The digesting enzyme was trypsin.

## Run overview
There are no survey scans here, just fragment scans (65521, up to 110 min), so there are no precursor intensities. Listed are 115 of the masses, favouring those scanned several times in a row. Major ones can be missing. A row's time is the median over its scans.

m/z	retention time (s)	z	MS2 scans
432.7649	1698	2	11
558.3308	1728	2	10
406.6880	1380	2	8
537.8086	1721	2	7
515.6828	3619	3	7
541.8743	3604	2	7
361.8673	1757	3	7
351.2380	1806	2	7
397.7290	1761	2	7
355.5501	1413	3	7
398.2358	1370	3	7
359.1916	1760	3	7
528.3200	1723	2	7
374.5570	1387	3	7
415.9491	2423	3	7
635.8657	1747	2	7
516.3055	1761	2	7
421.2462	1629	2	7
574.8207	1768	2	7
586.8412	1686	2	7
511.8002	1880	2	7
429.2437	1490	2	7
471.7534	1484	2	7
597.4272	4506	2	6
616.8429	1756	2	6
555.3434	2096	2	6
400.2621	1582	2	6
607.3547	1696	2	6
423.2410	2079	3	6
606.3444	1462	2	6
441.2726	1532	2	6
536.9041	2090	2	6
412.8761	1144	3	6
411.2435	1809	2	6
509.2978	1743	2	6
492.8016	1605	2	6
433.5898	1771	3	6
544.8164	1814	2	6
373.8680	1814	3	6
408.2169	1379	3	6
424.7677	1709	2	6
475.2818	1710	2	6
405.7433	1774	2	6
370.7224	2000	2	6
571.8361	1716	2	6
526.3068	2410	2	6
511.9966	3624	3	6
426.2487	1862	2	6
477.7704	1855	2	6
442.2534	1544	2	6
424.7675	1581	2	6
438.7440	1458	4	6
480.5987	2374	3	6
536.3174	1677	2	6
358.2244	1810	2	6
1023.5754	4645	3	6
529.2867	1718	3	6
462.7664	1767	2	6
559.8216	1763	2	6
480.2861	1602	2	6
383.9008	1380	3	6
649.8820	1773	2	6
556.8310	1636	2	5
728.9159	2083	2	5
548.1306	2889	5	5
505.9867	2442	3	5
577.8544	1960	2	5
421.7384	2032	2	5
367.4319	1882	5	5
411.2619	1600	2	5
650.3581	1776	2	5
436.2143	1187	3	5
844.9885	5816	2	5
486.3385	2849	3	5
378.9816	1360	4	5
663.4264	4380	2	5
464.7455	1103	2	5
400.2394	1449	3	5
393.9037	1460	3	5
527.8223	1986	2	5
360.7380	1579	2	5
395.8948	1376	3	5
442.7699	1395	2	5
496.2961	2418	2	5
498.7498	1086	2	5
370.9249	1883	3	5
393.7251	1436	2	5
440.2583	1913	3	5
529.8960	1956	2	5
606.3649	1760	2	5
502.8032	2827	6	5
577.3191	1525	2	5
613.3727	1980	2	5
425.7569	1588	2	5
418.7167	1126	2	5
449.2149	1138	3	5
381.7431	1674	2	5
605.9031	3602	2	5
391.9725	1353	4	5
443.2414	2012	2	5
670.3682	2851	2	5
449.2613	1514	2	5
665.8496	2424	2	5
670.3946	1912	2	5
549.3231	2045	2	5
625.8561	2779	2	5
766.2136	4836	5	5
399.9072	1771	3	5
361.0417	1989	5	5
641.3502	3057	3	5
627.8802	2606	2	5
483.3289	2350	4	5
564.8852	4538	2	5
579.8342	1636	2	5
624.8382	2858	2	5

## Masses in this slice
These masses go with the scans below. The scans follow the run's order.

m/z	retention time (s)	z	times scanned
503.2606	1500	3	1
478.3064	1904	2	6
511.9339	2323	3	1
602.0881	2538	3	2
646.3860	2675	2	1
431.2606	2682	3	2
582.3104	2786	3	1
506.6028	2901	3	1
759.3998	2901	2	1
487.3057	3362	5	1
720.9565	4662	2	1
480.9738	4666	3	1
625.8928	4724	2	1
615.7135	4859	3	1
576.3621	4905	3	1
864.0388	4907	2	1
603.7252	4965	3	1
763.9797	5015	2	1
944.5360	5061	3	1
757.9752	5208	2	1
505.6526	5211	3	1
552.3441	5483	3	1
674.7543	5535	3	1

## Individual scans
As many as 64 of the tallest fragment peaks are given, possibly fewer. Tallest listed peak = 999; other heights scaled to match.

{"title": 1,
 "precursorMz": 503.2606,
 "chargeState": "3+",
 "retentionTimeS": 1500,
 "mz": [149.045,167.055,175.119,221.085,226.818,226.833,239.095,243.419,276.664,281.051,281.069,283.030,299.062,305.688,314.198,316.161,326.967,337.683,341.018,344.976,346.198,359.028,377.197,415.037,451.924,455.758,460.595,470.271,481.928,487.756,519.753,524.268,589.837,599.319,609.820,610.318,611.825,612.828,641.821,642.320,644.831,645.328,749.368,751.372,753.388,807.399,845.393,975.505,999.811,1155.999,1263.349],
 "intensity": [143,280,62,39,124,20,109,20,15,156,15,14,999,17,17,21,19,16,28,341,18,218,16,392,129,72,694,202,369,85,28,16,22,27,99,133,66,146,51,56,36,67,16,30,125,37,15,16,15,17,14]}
Fragment annotation: y(1) 175.119, y(7)++ 377.197, y(4) 470.271, p-CH4SO+++ 481.928, b(6)++ 519.753, y(5) 599.319, y(7) 753.388
Interpretation: [+304.2071]-M[+15.9949]M[+15.9949]RPGEPPTR (prob. 90%)

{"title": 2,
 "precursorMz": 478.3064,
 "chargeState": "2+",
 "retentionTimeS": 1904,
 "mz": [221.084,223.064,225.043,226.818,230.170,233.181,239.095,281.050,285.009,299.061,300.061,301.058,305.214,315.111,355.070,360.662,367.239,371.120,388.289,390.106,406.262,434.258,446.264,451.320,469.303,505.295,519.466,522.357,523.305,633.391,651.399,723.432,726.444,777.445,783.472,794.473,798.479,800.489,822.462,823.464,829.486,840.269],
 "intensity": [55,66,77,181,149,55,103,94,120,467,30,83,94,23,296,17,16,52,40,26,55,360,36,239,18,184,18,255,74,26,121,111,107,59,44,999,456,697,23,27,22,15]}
Fragment annotation: none
Interpretation: no confident match

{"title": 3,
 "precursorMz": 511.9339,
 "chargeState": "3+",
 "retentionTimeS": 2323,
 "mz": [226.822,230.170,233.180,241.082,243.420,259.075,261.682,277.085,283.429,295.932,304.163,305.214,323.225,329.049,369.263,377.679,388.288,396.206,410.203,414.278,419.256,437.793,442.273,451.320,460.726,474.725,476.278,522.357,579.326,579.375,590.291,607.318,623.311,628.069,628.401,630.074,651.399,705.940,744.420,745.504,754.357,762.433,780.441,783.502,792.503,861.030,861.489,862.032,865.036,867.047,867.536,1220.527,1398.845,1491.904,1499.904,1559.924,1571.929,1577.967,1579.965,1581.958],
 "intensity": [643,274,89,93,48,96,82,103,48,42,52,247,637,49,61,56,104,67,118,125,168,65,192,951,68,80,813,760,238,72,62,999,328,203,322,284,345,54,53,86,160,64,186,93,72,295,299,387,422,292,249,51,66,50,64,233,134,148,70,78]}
Fragment annotation: y(2)++ 261.682, cleaved tag 305.214, b(1) 419.256, y(1) 451.320, b(2) 476.278, y(2) 522.357, a(3) 579.326, b(3)-NH3 590.291, b(3) 607.318, y(3) 651.399, b(4) 754.357, y(4)-H2O 762.433, y(4) 780.441
Interpretation: [+304.2071]-NGMM[+15.9949]EEAK[+304.2071] (prob. 99%)

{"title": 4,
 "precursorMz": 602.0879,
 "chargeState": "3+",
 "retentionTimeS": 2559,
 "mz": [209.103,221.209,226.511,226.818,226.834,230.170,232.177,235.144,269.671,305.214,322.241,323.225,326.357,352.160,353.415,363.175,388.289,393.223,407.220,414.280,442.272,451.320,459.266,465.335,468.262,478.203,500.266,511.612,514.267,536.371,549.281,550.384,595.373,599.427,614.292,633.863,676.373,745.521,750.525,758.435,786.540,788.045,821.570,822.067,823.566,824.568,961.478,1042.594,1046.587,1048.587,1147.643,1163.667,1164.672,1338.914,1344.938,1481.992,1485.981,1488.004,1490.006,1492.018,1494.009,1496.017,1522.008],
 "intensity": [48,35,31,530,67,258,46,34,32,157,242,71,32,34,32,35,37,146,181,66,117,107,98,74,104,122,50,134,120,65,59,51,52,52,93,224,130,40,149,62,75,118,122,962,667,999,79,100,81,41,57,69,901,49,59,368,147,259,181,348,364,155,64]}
Fragment annotation: none
Interpretation: none found

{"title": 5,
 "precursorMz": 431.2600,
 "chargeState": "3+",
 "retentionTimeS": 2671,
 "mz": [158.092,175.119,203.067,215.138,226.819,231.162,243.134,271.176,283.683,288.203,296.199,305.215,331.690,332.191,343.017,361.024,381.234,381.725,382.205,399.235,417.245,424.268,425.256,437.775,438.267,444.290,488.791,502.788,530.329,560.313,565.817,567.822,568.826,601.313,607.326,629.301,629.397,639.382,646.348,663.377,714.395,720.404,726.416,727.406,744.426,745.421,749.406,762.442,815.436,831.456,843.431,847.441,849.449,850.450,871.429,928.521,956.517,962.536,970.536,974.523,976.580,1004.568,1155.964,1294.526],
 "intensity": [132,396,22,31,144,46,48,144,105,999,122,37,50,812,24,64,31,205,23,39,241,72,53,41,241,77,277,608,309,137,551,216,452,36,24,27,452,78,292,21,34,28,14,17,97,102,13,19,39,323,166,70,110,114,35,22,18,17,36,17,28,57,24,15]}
Fragment annotation: y(1)-NH3 158.092, y(1) 175.119, internal SD 203.067, internal IE-CO 215.138, b(1)++ 231.162, internal IE 243.134, y(2)-NH3 271.176, y(2) 288.203, cleaved tag 305.215, b(3)++ 332.191, b(4)++ 381.725, y(3)-H2O 399.235, y(3) 417.245, p-H2O+++ 425.256, b(5)++ 438.267, b(6)++ 502.788, y(4) 530.329, y(5) 629.397, b(3)-NH3 646.348, b(3) 663.377, y(6)-H2O 726.416, y(6) 744.426, b(4)-NH3 745.421, b(4) 762.442, y(7) 831.456, a(6) 976.580, b(6) 1004.568
Interpretation: [+304.2071]-RSDVIEIR (prob. 99%)

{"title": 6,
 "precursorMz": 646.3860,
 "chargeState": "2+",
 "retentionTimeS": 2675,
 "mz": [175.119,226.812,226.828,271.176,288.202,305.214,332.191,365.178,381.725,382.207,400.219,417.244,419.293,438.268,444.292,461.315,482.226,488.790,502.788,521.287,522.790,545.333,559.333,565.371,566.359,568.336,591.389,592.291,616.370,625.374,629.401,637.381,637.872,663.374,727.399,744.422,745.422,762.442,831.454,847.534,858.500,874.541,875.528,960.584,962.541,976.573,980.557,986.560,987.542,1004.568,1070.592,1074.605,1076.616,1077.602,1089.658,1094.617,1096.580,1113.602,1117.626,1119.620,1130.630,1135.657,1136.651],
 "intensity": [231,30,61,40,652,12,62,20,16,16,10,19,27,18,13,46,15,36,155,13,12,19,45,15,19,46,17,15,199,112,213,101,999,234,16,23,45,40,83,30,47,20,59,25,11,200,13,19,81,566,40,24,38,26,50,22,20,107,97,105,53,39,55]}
Same neutral mass as scan 5, in a different charge state and at about the same time. Shared peaks include that scan's b(6), b(6)++, y(1), y(2), y(3), y(5), y(6) and y(7).
Fragment annotation: y(1) 175.119, y(2)-NH3 271.176, y(2) 288.202, cleaved tag 305.214, b(4)++ 381.725, y(3)-NH3 400.219, y(3) 417.244, b(5)++ 438.268, b(1) 461.315, b(6)++ 502.788, b(7)++ 559.333, y(5) 629.401, p-H2O++ 637.381, p-NH3++ 637.872, b(3) 663.374, y(6)-NH3 727.399, y(6) 744.422, b(4)-NH3 745.422, b(4) 762.442, y(7) 831.454, a(5) 847.534, b(5)-NH3 858.500, b(5) 875.528, a(6) 976.573, b(6)-H2O 986.560, b(6)-NH3 987.542, b(6) 1004.568
Interpretation: [+304.2071]-RSDVIEIR (prob. 99%)

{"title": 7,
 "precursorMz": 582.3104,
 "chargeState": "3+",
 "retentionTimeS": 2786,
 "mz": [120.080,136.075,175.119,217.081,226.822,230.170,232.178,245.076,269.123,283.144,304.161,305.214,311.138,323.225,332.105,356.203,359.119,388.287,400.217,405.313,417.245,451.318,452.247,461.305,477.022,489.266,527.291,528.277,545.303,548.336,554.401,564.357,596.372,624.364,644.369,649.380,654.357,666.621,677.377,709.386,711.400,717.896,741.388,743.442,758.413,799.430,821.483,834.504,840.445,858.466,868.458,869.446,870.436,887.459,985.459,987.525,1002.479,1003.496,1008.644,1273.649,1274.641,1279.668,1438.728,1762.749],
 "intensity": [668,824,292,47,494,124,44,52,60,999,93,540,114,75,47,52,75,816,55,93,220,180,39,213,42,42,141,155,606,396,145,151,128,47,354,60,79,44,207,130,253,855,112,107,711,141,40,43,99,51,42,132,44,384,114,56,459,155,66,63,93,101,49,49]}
Fragment annotation: immonium F 120.080, immonium Y 136.075, y(1) 175.119, internal DE-CO 217.081, internal DE 245.076, a(2) 283.144, y(2) 304.161, cleaved tag 305.214, b(2) 311.138, internal DEN 359.119, y(3)-NH3 400.217, y(3) 417.245, y(4)-H2O 527.291, y(4)-NH3 528.277, y(4) 545.303, internal K[+304.2071]D 548.336, internal YK[+304.2071] 596.372, y(5) 644.369, internal K[+304.2071]DE 677.377, y(9)-NH3++ 709.386, internal YK[+304.2071]D 711.400, y(9)++ 717.896, y(6)-NH3 741.388, b(3) 743.442, y(6) 758.413, y(10)++ 799.430, internal YK[+304.2071]DE 840.445, b(4) 858.466, y(7)-H2O 869.446, y(7)-NH3 870.436, y(7) 887.459, y(8)-NH3 985.459, y(8) 1002.479
Interpretation: FYK[+304.2071]DENVQLER (prob. 99%)

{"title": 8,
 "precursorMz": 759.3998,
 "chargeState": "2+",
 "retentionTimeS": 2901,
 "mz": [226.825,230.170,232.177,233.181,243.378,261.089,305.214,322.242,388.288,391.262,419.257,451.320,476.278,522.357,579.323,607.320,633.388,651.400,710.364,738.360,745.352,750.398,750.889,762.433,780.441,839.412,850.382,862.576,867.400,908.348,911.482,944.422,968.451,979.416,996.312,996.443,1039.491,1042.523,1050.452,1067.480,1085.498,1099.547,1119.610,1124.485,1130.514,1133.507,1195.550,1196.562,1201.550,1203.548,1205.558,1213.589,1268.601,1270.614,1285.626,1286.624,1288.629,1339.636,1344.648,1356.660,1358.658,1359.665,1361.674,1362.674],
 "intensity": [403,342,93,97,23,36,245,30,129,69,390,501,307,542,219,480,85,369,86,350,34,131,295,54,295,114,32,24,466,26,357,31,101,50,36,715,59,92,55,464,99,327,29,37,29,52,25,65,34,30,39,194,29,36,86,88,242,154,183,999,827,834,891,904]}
Relative to scan 3, this peptide measures about 15.99 Da lighter. Shared peaks include that scan's b(1), b(2), b(3), y(1), y(2), y(3) and y(4). Shifted by that mass: that scan's b(4) to 738.360.
Fragment annotation: internal ME 261.089, cleaved tag 305.214, a(1) 391.262, b(1) 419.257, y(1) 451.320, b(2) 476.278, y(2) 522.357, a(3) 579.323, b(3) 607.320, y(3)-H2O 633.388, y(3) 651.400, a(4) 710.364, b(4) 738.360, p-H2O++ 750.398, p-NH3++ 750.889, y(4)-H2O 762.433, y(4) 780.441, a(5) 839.412, b(5)-NH3 850.382, b(5) 867.400, y(5) 911.482, a(6) 968.451, b(6)-NH3 979.416, b(6) 996.443, a(7) 1039.491, y(6) 1042.523, b(7)-NH3 1050.452, b(7) 1067.480, y(7) 1099.547
Interpretation: [+304.2071]-NGMMEEAK[+304.2071] (prob. 99%)

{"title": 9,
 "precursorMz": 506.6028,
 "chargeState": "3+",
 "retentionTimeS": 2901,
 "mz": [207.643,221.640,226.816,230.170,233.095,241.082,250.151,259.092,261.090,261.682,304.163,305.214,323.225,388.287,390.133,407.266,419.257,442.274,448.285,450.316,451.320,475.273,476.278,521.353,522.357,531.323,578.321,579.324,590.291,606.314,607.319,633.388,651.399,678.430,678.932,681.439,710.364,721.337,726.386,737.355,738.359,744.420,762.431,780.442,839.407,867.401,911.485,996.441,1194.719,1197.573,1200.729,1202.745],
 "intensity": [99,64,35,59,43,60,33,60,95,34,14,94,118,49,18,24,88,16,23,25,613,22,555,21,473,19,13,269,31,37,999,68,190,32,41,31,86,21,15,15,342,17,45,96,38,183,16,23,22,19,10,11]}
The same neutral mass as scan 8, at another charge and at about the same time. Shared peaks include scan 8's b(4), b(5), b(6), y(1), y(2), y(3), y(4) and y(5).
Fragment annotation: internal ME-CO 233.095, internal EE-H2O 241.082, internal EE 259.092, internal ME 261.090, y(2)++ 261.682, cleaved tag 305.214, internal MEE 390.133, b(1) 419.257, a(2) 448.285, y(1) 451.320, b(2) 476.278, y(2) 522.357, a(3) 579.324, b(3)-NH3 590.291, b(3) 607.319, y(3)-H2O 633.388, y(3) 651.399, a(4) 710.364, b(4)-NH3 721.337, b(4) 738.359, y(4)-H2O 762.431, y(4) 780.442, a(5) 839.407, b(5) 867.401, y(5) 911.485, b(6) 996.441
Interpretation: [+304.2071]-NGMMEEAK[+304.2071] (prob. 99%)

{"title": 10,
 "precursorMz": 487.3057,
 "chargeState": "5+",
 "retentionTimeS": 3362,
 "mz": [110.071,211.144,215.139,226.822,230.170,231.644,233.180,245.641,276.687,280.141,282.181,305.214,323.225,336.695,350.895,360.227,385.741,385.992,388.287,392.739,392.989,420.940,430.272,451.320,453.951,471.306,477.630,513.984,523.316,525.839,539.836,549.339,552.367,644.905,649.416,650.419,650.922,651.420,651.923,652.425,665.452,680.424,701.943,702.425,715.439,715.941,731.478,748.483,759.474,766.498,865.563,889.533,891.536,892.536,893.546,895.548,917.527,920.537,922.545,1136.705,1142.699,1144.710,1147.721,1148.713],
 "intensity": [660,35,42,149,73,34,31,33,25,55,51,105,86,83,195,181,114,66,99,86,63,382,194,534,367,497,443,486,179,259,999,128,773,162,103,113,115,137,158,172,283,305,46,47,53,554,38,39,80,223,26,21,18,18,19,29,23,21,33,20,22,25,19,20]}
Fragment annotation: immonium H 110.071, internal PI 211.144, internal TL 215.139, y(2)++ 276.687, internal AAH 280.141, internal PIA 282.181, cleaved tag 305.214, b(4)+++ 360.227, b(6)+++ 430.272, y(1) 451.320, b(7)+++ 453.951, b(3)++ 471.306, b(8)+++ 477.630, b(9)+++ 523.316, b(4)++ 539.836, y(2) 552.367, b(6)++ 644.905, y(3) 665.452, b(7)++ 680.424, b(8)++ 715.941, y(4)-H2O 748.483, y(4) 766.498, y(5) 865.563, y(8) 1144.710
Interpretation: [+304.2071]-FK[+304.2071]GHPIAAHVTLTK[+304.2071] (prob. 95%)

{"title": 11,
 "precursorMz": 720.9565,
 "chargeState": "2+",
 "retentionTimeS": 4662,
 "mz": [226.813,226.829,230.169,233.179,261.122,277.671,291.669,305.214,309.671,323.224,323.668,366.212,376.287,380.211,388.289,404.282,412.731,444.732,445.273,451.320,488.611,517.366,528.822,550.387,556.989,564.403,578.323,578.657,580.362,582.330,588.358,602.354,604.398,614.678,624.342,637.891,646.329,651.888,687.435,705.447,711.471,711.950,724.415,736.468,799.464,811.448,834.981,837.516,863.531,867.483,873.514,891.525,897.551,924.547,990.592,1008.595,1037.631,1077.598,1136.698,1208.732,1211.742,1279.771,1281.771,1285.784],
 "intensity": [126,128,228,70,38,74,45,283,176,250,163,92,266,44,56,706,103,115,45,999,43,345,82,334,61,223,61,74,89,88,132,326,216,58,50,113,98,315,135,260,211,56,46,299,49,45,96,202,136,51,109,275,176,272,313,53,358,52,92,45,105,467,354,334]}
Fragment annotation: cleaved tag 305.214, a(1) 376.287, b(1) 404.282, y(1) 451.320, b(2) 517.366, y(2) 550.387, b(3) 604.398, b(4)-H2O 687.435, b(4) 705.447, p-H2O++ 711.950, y(3) 736.468, y(4) 837.516, a(5) 863.531, b(5)-H2O 873.514, b(5) 891.525, y(5) 924.547, b(6) 990.592, y(6) 1037.631
Interpretation: [+304.2071]-VLSTWVK[+304.2071] (prob. 99%)

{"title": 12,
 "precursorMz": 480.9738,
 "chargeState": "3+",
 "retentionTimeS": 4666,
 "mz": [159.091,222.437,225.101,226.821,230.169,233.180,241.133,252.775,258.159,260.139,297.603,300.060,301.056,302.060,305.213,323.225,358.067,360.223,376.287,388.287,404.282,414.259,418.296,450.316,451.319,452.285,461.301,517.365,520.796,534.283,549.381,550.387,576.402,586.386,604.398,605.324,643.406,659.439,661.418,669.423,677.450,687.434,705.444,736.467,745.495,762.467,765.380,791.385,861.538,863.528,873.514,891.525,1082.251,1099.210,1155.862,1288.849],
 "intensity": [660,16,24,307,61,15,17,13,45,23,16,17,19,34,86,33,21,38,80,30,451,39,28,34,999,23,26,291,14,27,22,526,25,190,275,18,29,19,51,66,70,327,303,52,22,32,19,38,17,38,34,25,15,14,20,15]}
The same neutral mass as scan 11, in a different charge state and at about the same time. The peaks in common include that scan's b(1), b(2), b(3), b(4), b(5), y(1), y(2) and y(3).
Fragment annotation: immonium W 159.091, cleaved tag 305.213, y(3)-NH3++ 360.223, a(1) 376.287, b(1) 404.282, y(1) 451.319, b(2) 517.365, y(2) 550.387, a(3) 576.402, b(3)-H2O 586.386, b(3) 604.398, a(4) 677.450, b(4)-H2O 687.434, b(4) 705.444, y(3) 736.467, a(5) 863.528, b(5)-H2O 873.514, b(5) 891.525
Interpretation: [+304.2071]-VLSTWVK[+304.2071] (prob. 98%)

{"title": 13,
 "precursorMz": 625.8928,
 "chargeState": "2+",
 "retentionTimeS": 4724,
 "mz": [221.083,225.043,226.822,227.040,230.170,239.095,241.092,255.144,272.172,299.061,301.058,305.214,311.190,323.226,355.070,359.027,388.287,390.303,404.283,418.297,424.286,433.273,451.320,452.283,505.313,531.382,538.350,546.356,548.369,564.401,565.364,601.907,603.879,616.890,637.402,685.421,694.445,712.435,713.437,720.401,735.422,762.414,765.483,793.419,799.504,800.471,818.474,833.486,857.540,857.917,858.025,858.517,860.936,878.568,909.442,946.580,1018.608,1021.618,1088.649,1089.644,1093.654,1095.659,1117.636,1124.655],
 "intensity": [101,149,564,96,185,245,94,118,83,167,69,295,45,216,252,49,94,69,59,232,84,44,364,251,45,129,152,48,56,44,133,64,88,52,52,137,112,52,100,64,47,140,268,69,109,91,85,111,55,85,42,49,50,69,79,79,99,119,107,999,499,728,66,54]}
Fragment annotation: y(2)-NH3 255.144, y(2) 272.172, cleaved tag 305.214, a(1) 390.303, b(1) 418.297, b(2) 531.382, p-H2O++ 616.890, b(3) 694.445, y(6) 720.401, b(4) 765.483, y(7) 833.486, b(5) 878.568
Interpretation: [+304.2071]-LLYAITPR (prob. 90%)

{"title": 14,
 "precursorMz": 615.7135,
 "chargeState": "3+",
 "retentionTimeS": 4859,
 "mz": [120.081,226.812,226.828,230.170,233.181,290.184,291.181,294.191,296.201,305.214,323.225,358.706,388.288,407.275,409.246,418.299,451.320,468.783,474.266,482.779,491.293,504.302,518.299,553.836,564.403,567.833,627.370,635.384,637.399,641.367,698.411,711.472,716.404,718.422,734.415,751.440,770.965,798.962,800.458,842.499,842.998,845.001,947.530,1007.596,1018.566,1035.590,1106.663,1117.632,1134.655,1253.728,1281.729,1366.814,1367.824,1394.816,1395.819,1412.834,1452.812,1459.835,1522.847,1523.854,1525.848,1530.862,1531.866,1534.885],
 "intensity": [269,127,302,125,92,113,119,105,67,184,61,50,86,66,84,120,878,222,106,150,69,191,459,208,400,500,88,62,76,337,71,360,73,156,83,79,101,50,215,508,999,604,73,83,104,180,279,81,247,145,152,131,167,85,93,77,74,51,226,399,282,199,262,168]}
Fragment annotation: immonium F 120.081, cleaved tag 305.214, b(4)++ 409.246, b(1) 418.299, y(1) 451.320, b(5)-NH3++ 474.266, b(5)++ 482.779, b(6)++ 518.299, y(2) 564.403, b(7)++ 567.833, y(8)-H2O++ 627.370, b(8)++ 641.367, y(3) 711.472, b(4)-NH3 800.458, b(5)-NH3 947.530, a(6) 1007.596, b(6)-NH3 1018.566, b(6) 1035.590, a(7) 1106.663, b(7)-NH3 1117.632, b(7) 1134.655, y(8)-H2O 1253.728, b(8) 1281.729, a(9) 1366.814, a(9) isotope 1367.824, b(9) 1394.816, b(9) isotope 1395.819
Interpretation: [+304.2071]-LRENFAVFLK[+304.2071] (prob. 99%)

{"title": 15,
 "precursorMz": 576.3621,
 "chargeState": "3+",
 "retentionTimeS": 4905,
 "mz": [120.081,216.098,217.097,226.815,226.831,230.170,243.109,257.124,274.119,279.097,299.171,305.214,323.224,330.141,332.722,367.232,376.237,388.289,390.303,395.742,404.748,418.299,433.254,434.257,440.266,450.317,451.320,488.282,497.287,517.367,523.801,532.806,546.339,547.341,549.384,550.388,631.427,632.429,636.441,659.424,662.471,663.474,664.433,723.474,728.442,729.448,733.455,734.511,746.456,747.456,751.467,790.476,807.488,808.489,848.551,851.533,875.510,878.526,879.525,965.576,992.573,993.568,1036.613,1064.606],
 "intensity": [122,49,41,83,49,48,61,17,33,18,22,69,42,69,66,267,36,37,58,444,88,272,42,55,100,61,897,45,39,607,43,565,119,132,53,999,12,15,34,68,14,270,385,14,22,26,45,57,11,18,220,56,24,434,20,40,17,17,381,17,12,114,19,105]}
Fragment annotation: immonium F 120.081, internal SGA 216.098, internal GAN 243.109, internal ANA 257.124, internal NAL 299.171, cleaved tag 305.214, internal SGAN 330.141, a(1) 390.303, b(1) 418.299, y(1) 451.320, b(2) 517.367, y(2) 550.388, a(3) 636.441, y(3) 663.474, b(3) 664.433, a(4) 723.474, b(4)-H2O 733.455, y(4) 734.511, b(4) 751.467, b(5)-H2O 790.476, b(5) 808.489, y(5) 848.551, a(6) 851.533, b(6) 879.525, a(7) 965.576, b(7) 993.568, a(8) 1036.613, b(8) 1064.606
Interpretation: [+304.2071]-LVFSGANALVK[+304.2071] (prob. 99%)

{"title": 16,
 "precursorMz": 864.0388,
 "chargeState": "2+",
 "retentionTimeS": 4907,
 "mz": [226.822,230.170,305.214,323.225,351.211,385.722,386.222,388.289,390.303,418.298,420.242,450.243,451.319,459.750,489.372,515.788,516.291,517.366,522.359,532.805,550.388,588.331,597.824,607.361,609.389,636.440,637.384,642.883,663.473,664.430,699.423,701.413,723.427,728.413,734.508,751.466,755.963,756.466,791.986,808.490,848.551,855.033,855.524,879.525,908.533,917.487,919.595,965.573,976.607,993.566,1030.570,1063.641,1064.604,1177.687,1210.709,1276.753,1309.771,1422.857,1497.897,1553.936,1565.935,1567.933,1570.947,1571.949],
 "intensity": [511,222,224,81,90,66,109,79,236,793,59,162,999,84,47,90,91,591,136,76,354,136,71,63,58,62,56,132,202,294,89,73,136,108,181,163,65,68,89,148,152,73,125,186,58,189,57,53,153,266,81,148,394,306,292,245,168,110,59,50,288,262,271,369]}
The same neutral mass as scan 15, at another charge and at about the same time. The peaks in common include that scan's b(6), b(7), b(8), y(1), y(2), y(3), y(4) and y(5).
Fragment annotation: cleaved tag 305.214, a(1) 390.303, b(1) 418.298, y(1) 451.319, a(2) 489.372, b(2) 517.366, y(2) 550.388, a(3) 636.440, y(3) 663.473, b(3) 664.430, y(4) 734.508, b(4) 751.466, b(5) 808.490, y(5) 848.551, p-H2O++ 855.033, p-NH3++ 855.524, b(6) 879.525, y(6) 919.595, a(7) 965.573, y(7) 976.607, b(7) 993.566, y(8) 1063.641, b(8) 1064.604, b(9) 1177.687, y(9) 1210.709, b(10) 1276.753, y(10) 1309.771
Interpretation: [+304.2071]-LVFSGANALVK[+304.2071] (prob. 99%)

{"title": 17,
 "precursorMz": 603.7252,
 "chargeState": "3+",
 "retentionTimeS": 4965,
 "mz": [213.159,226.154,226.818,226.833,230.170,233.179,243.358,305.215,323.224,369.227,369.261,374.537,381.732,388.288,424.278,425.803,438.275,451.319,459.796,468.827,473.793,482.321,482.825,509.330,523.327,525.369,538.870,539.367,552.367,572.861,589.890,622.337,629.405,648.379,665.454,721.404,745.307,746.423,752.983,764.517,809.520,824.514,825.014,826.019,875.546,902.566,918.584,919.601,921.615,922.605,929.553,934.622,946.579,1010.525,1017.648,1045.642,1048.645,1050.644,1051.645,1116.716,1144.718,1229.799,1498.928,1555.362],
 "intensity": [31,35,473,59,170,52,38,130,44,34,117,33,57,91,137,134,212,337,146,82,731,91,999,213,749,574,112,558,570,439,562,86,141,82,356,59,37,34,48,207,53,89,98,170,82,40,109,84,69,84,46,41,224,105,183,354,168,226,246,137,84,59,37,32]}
Fragment annotation: cleaved tag 305.215, b(4)++ 381.732, b(5)++ 438.275, y(1) 451.319, b(6)++ 473.793, b(7)++ 523.327, y(2) 552.367, b(8)++ 572.861, b(9)++ 629.405, b(3)-NH3 648.379, y(3) 665.454, y(4) 764.517, b(5) 875.546, a(6) 918.584, b(6)-NH3 929.553, y(6) 934.622, b(6) 946.579, a(7) 1017.648, b(7) 1045.642, a(8) 1116.716, b(8) 1144.718
Interpretation: [+304.2071]-RGFPLAVVLTK[+304.2071] (prob. 99%)

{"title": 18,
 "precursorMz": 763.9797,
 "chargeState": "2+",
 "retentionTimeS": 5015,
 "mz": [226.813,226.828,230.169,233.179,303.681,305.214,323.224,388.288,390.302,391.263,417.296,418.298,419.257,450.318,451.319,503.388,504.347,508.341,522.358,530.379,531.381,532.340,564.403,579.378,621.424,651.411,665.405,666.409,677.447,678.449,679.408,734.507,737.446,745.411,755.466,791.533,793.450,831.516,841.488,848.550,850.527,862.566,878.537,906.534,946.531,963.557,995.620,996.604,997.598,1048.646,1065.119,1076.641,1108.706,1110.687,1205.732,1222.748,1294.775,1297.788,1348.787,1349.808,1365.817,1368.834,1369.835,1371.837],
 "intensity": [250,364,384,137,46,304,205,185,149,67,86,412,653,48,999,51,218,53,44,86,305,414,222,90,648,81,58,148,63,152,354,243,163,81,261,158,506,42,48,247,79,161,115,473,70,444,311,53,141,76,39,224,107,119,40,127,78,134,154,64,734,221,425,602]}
Fragment annotation: cleaved tag 305.214, a(1) 391.263, b(1) 419.257, y(1) 451.319, a(2) 504.347, b(2) 532.340, y(2) 564.403, y(3) 621.424, a(3) 651.411, b(3) 679.408, y(4) 734.507, p-NH3++ 755.466, b(4) 793.450, y(5)-NH3 831.516, y(5) 848.550, a(5) 878.537, b(5) 906.534, b(6)-NH3 946.531, b(6) 963.557, y(6) 995.620, a(7) 1048.646, b(7) 1076.641, y(7) 1108.706
Interpretation: [+304.2071]-NIFNLGIK[+304.2071] (prob. 99%)
Likely co-fragmented peptide: [+304.2071]-LIFLASQK[+304.2071] [z=2] - b(2) 531.381, y(2) 579.378, y(3) 666.409, b(3) 678.449, y(4) 737.446, b(4) 791.533, y(5) 850.527, b(5) 862.566, y(6) 997.598, y(7) 1110.687

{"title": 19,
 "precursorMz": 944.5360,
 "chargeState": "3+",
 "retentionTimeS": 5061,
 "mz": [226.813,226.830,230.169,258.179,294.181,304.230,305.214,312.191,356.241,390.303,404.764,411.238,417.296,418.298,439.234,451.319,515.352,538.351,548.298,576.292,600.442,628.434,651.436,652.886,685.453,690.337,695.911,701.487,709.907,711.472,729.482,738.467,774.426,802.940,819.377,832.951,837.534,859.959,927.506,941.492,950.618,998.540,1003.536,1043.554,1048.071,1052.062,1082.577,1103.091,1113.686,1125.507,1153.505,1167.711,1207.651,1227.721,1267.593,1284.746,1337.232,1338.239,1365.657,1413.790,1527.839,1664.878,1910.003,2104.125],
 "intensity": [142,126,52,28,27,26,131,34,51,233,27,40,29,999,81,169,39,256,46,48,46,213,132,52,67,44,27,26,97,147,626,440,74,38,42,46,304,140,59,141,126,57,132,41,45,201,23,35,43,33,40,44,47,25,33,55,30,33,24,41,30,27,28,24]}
Fragment annotation: internal PIT-H2O 294.181, cleaved tag 305.214, internal PIT 312.191, a(1) 390.303, b(1) 418.298, internal PPPF 439.234, y(1) 451.319, b(2) 515.352, y(2) 538.351, internal PPPFH 576.292, a(3) 600.442, b(3) 628.434, y(3) 651.436, b(9)++ 652.886, internal PPPFHN 690.337, a(4) 701.487, b(10)++ 709.907, b(4)-H2O 711.472, b(4) 729.482, y(4) 738.467, b(11)++ 774.426, b(12)++ 802.940, y(12)++ 832.951, y(5) 837.534, b(13)++ 859.959, b(14)++ 941.492, y(6) 950.618, y(15)++ 1003.536, y(16)-NH3++ 1043.554, y(16)++ 1052.062, b(17)-NH3++ 1082.577, y(7) 1113.686, b(8) 1167.711, y(19)++ 1207.651, y(8) 1227.721, y(9) 1284.746, y(10) 1413.790, y(11) 1527.839, y(12) 1664.878
Interpretation: [+304.2071]-LPITPPPFHNEGNYIVSLSK[+304.2071] (prob. 99%)

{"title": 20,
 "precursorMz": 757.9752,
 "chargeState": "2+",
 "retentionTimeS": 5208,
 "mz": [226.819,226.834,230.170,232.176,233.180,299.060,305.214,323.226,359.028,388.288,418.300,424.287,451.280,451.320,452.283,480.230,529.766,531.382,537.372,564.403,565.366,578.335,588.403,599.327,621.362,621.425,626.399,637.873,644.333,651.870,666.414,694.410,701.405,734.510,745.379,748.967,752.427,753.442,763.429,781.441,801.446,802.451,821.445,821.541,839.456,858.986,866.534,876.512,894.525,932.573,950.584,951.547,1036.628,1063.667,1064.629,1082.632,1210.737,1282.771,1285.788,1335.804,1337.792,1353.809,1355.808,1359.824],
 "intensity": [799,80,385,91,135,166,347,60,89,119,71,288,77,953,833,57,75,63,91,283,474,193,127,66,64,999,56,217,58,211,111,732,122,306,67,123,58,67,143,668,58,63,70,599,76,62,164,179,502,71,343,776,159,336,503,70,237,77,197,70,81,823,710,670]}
Fragment annotation: cleaved tag 305.214, a(1) 424.287, y(1) 451.320, b(1) 452.283, a(2) 537.372, y(2) 564.403, b(2) 565.366, y(3) 621.425, a(3) 666.414, b(3) 694.410, y(4) 734.510, p-H2O++ 748.967, a(4) 753.442, b(4)-H2O 763.429, b(4) 781.441, y(5) 821.541, a(5) 866.534, b(5)-H2O 876.512, b(5) 894.525, y(6)-H2O 932.573, y(6) 950.584, b(6) 951.547, y(7) 1063.667, b(7) 1064.629
Interpretation: [+304.2071]-FLESLGIK[+304.2071] (prob. 99%)

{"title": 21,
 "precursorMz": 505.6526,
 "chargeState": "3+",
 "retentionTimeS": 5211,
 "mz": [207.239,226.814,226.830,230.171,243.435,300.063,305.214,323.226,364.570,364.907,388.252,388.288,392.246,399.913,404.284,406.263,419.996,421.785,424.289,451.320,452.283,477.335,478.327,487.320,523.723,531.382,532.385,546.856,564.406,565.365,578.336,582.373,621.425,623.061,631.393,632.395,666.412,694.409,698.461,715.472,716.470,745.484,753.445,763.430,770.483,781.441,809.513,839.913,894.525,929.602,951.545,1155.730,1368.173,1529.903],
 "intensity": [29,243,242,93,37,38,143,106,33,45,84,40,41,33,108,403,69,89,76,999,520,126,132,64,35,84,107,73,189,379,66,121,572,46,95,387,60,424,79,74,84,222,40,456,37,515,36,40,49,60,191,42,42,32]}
Same neutral mass as scan 20, in a different charge state and at about the same time. The peaks in common include scan 20's b(2), b(3), b(4), b(5), b(6), y(1), y(2) and y(3).
Fragment annotation: cleaved tag 305.214, a(1) 424.289, y(1) 451.320, b(1) 452.283, y(2) 564.406, b(2) 565.365, y(3) 621.425, a(3) 666.412, b(3) 694.409, a(4) 753.445, b(4)-H2O 763.430, b(4) 781.441, b(5) 894.525, b(6) 951.545
Interpretation: [+304.2071]-FLESLGIK[+304.2071] (prob. 99%)

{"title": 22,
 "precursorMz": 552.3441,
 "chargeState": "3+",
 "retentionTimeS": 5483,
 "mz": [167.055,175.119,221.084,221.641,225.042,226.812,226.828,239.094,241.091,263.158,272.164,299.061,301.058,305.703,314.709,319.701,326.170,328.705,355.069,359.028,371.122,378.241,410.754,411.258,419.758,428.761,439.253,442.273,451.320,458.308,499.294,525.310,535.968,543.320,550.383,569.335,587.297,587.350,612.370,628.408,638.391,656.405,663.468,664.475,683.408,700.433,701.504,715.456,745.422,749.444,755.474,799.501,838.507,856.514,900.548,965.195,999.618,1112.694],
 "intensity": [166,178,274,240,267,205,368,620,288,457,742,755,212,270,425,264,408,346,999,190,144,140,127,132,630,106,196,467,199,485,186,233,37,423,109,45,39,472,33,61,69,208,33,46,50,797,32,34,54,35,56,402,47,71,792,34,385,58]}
Fragment annotation: y(1) 175.119, b(1)++ 221.641, b(2)-H2O++ 263.158, b(2)++ 272.164, b(3)-H2O++ 319.701, b(3)++ 328.705, b(4)++ 378.241, b(5)-H2O++ 419.758, b(5)++ 428.761, b(1) 442.273, y(4) 458.308, b(2)-H2O 525.310, b(2) 543.320, y(5)-H2O 569.335, y(5) 587.350, a(3) 628.408, b(3)-H2O 638.391, b(3) 656.405, y(6)-NH3 683.408, y(6) 700.433, b(4) 755.474, y(7) 799.501, b(5)-H2O 838.507, b(5) 856.514, y(8) 900.548, y(9) 999.618, y(10) 1112.694
Interpretation: [+304.2071]-HTLVTVLEGLLR (prob. 99%)

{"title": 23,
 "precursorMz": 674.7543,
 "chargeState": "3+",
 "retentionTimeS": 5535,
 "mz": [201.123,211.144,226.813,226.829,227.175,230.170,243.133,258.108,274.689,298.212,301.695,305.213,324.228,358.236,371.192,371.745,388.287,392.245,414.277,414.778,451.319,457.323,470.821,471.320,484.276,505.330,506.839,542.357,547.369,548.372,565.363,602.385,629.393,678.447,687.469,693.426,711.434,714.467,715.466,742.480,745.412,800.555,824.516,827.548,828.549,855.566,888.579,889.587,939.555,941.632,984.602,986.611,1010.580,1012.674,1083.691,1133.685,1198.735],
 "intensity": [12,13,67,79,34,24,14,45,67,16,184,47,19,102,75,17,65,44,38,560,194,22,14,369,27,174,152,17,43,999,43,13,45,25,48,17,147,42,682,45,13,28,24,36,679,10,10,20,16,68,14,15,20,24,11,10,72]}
Fragment annotation: internal LP 211.144, internal IL 227.175, internal AAD 258.108, y(2)++ 274.689, internal LLA 298.212, cleaved tag 305.213, internal LPI 324.228, internal LAAD 371.192, b(1) 392.245, y(1) 451.319, b(2) 505.330, y(2) 548.372, b(3) 602.385, a(4) 687.469, y(3)-H2O 693.426, y(3) 711.434, b(4) 715.466, a(5) 800.555, y(4) 824.516, b(5) 828.549, b(6) 941.632, y(6) 1010.580, b(7) 1012.674, b(9) 1198.735
Interpretation: [+304.2071]-SLPILLAADLYPK[+304.2071] (prob. 99%)

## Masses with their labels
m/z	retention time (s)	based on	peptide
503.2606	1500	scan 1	[+304.2071]-M[+15.9949]M[+15.9949]RPGEPPTR
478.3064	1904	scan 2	unassigned
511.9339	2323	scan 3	[+304.2071]-NGMM[+15.9949]EEAK[+304.2071]
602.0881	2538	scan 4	unassigned
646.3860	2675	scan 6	[+304.2071]-RSDVIEIR
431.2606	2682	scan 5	[+304.2071]-RSDVIEIR
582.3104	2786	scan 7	FYK[+304.2071]DENVQLER
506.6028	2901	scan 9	[+304.2071]-NGMMEEAK[+304.2071]
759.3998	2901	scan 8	[+304.2071]-NGMMEEAK[+304.2071]
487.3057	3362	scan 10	[+304.2071]-FK[+304.2071]GHPIAAHVTLTK[+304.2071]
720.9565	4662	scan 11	[+304.2071]-VLSTWVK[+304.2071]
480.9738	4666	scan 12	[+304.2071]-VLSTWVK[+304.2071]
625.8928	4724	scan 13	[+304.2071]-LLYAITPR
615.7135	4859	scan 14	[+304.2071]-LRENFAVFLK[+304.2071]
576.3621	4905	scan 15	[+304.2071]-LVFSGANALVK[+304.2071]
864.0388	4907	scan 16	[+304.2071]-LVFSGANALVK[+304.2071]
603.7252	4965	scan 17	[+304.2071]-RGFPLAVVLTK[+304.2071]
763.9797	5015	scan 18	[+304.2071]-NIFNLGIK[+304.2071]
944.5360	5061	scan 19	[+304.2071]-LPITPPPFHNEGNYIVSLSK[+304.2071]
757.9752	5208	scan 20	[+304.2071]-FLESLGIK[+304.2071]
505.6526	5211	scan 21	[+304.2071]-FLESLGIK[+304.2071]
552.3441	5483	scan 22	[+304.2071]-HTLVTVLEGLLR
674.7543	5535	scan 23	[+304.2071]-SLPILLAADLYPK[+304.2071]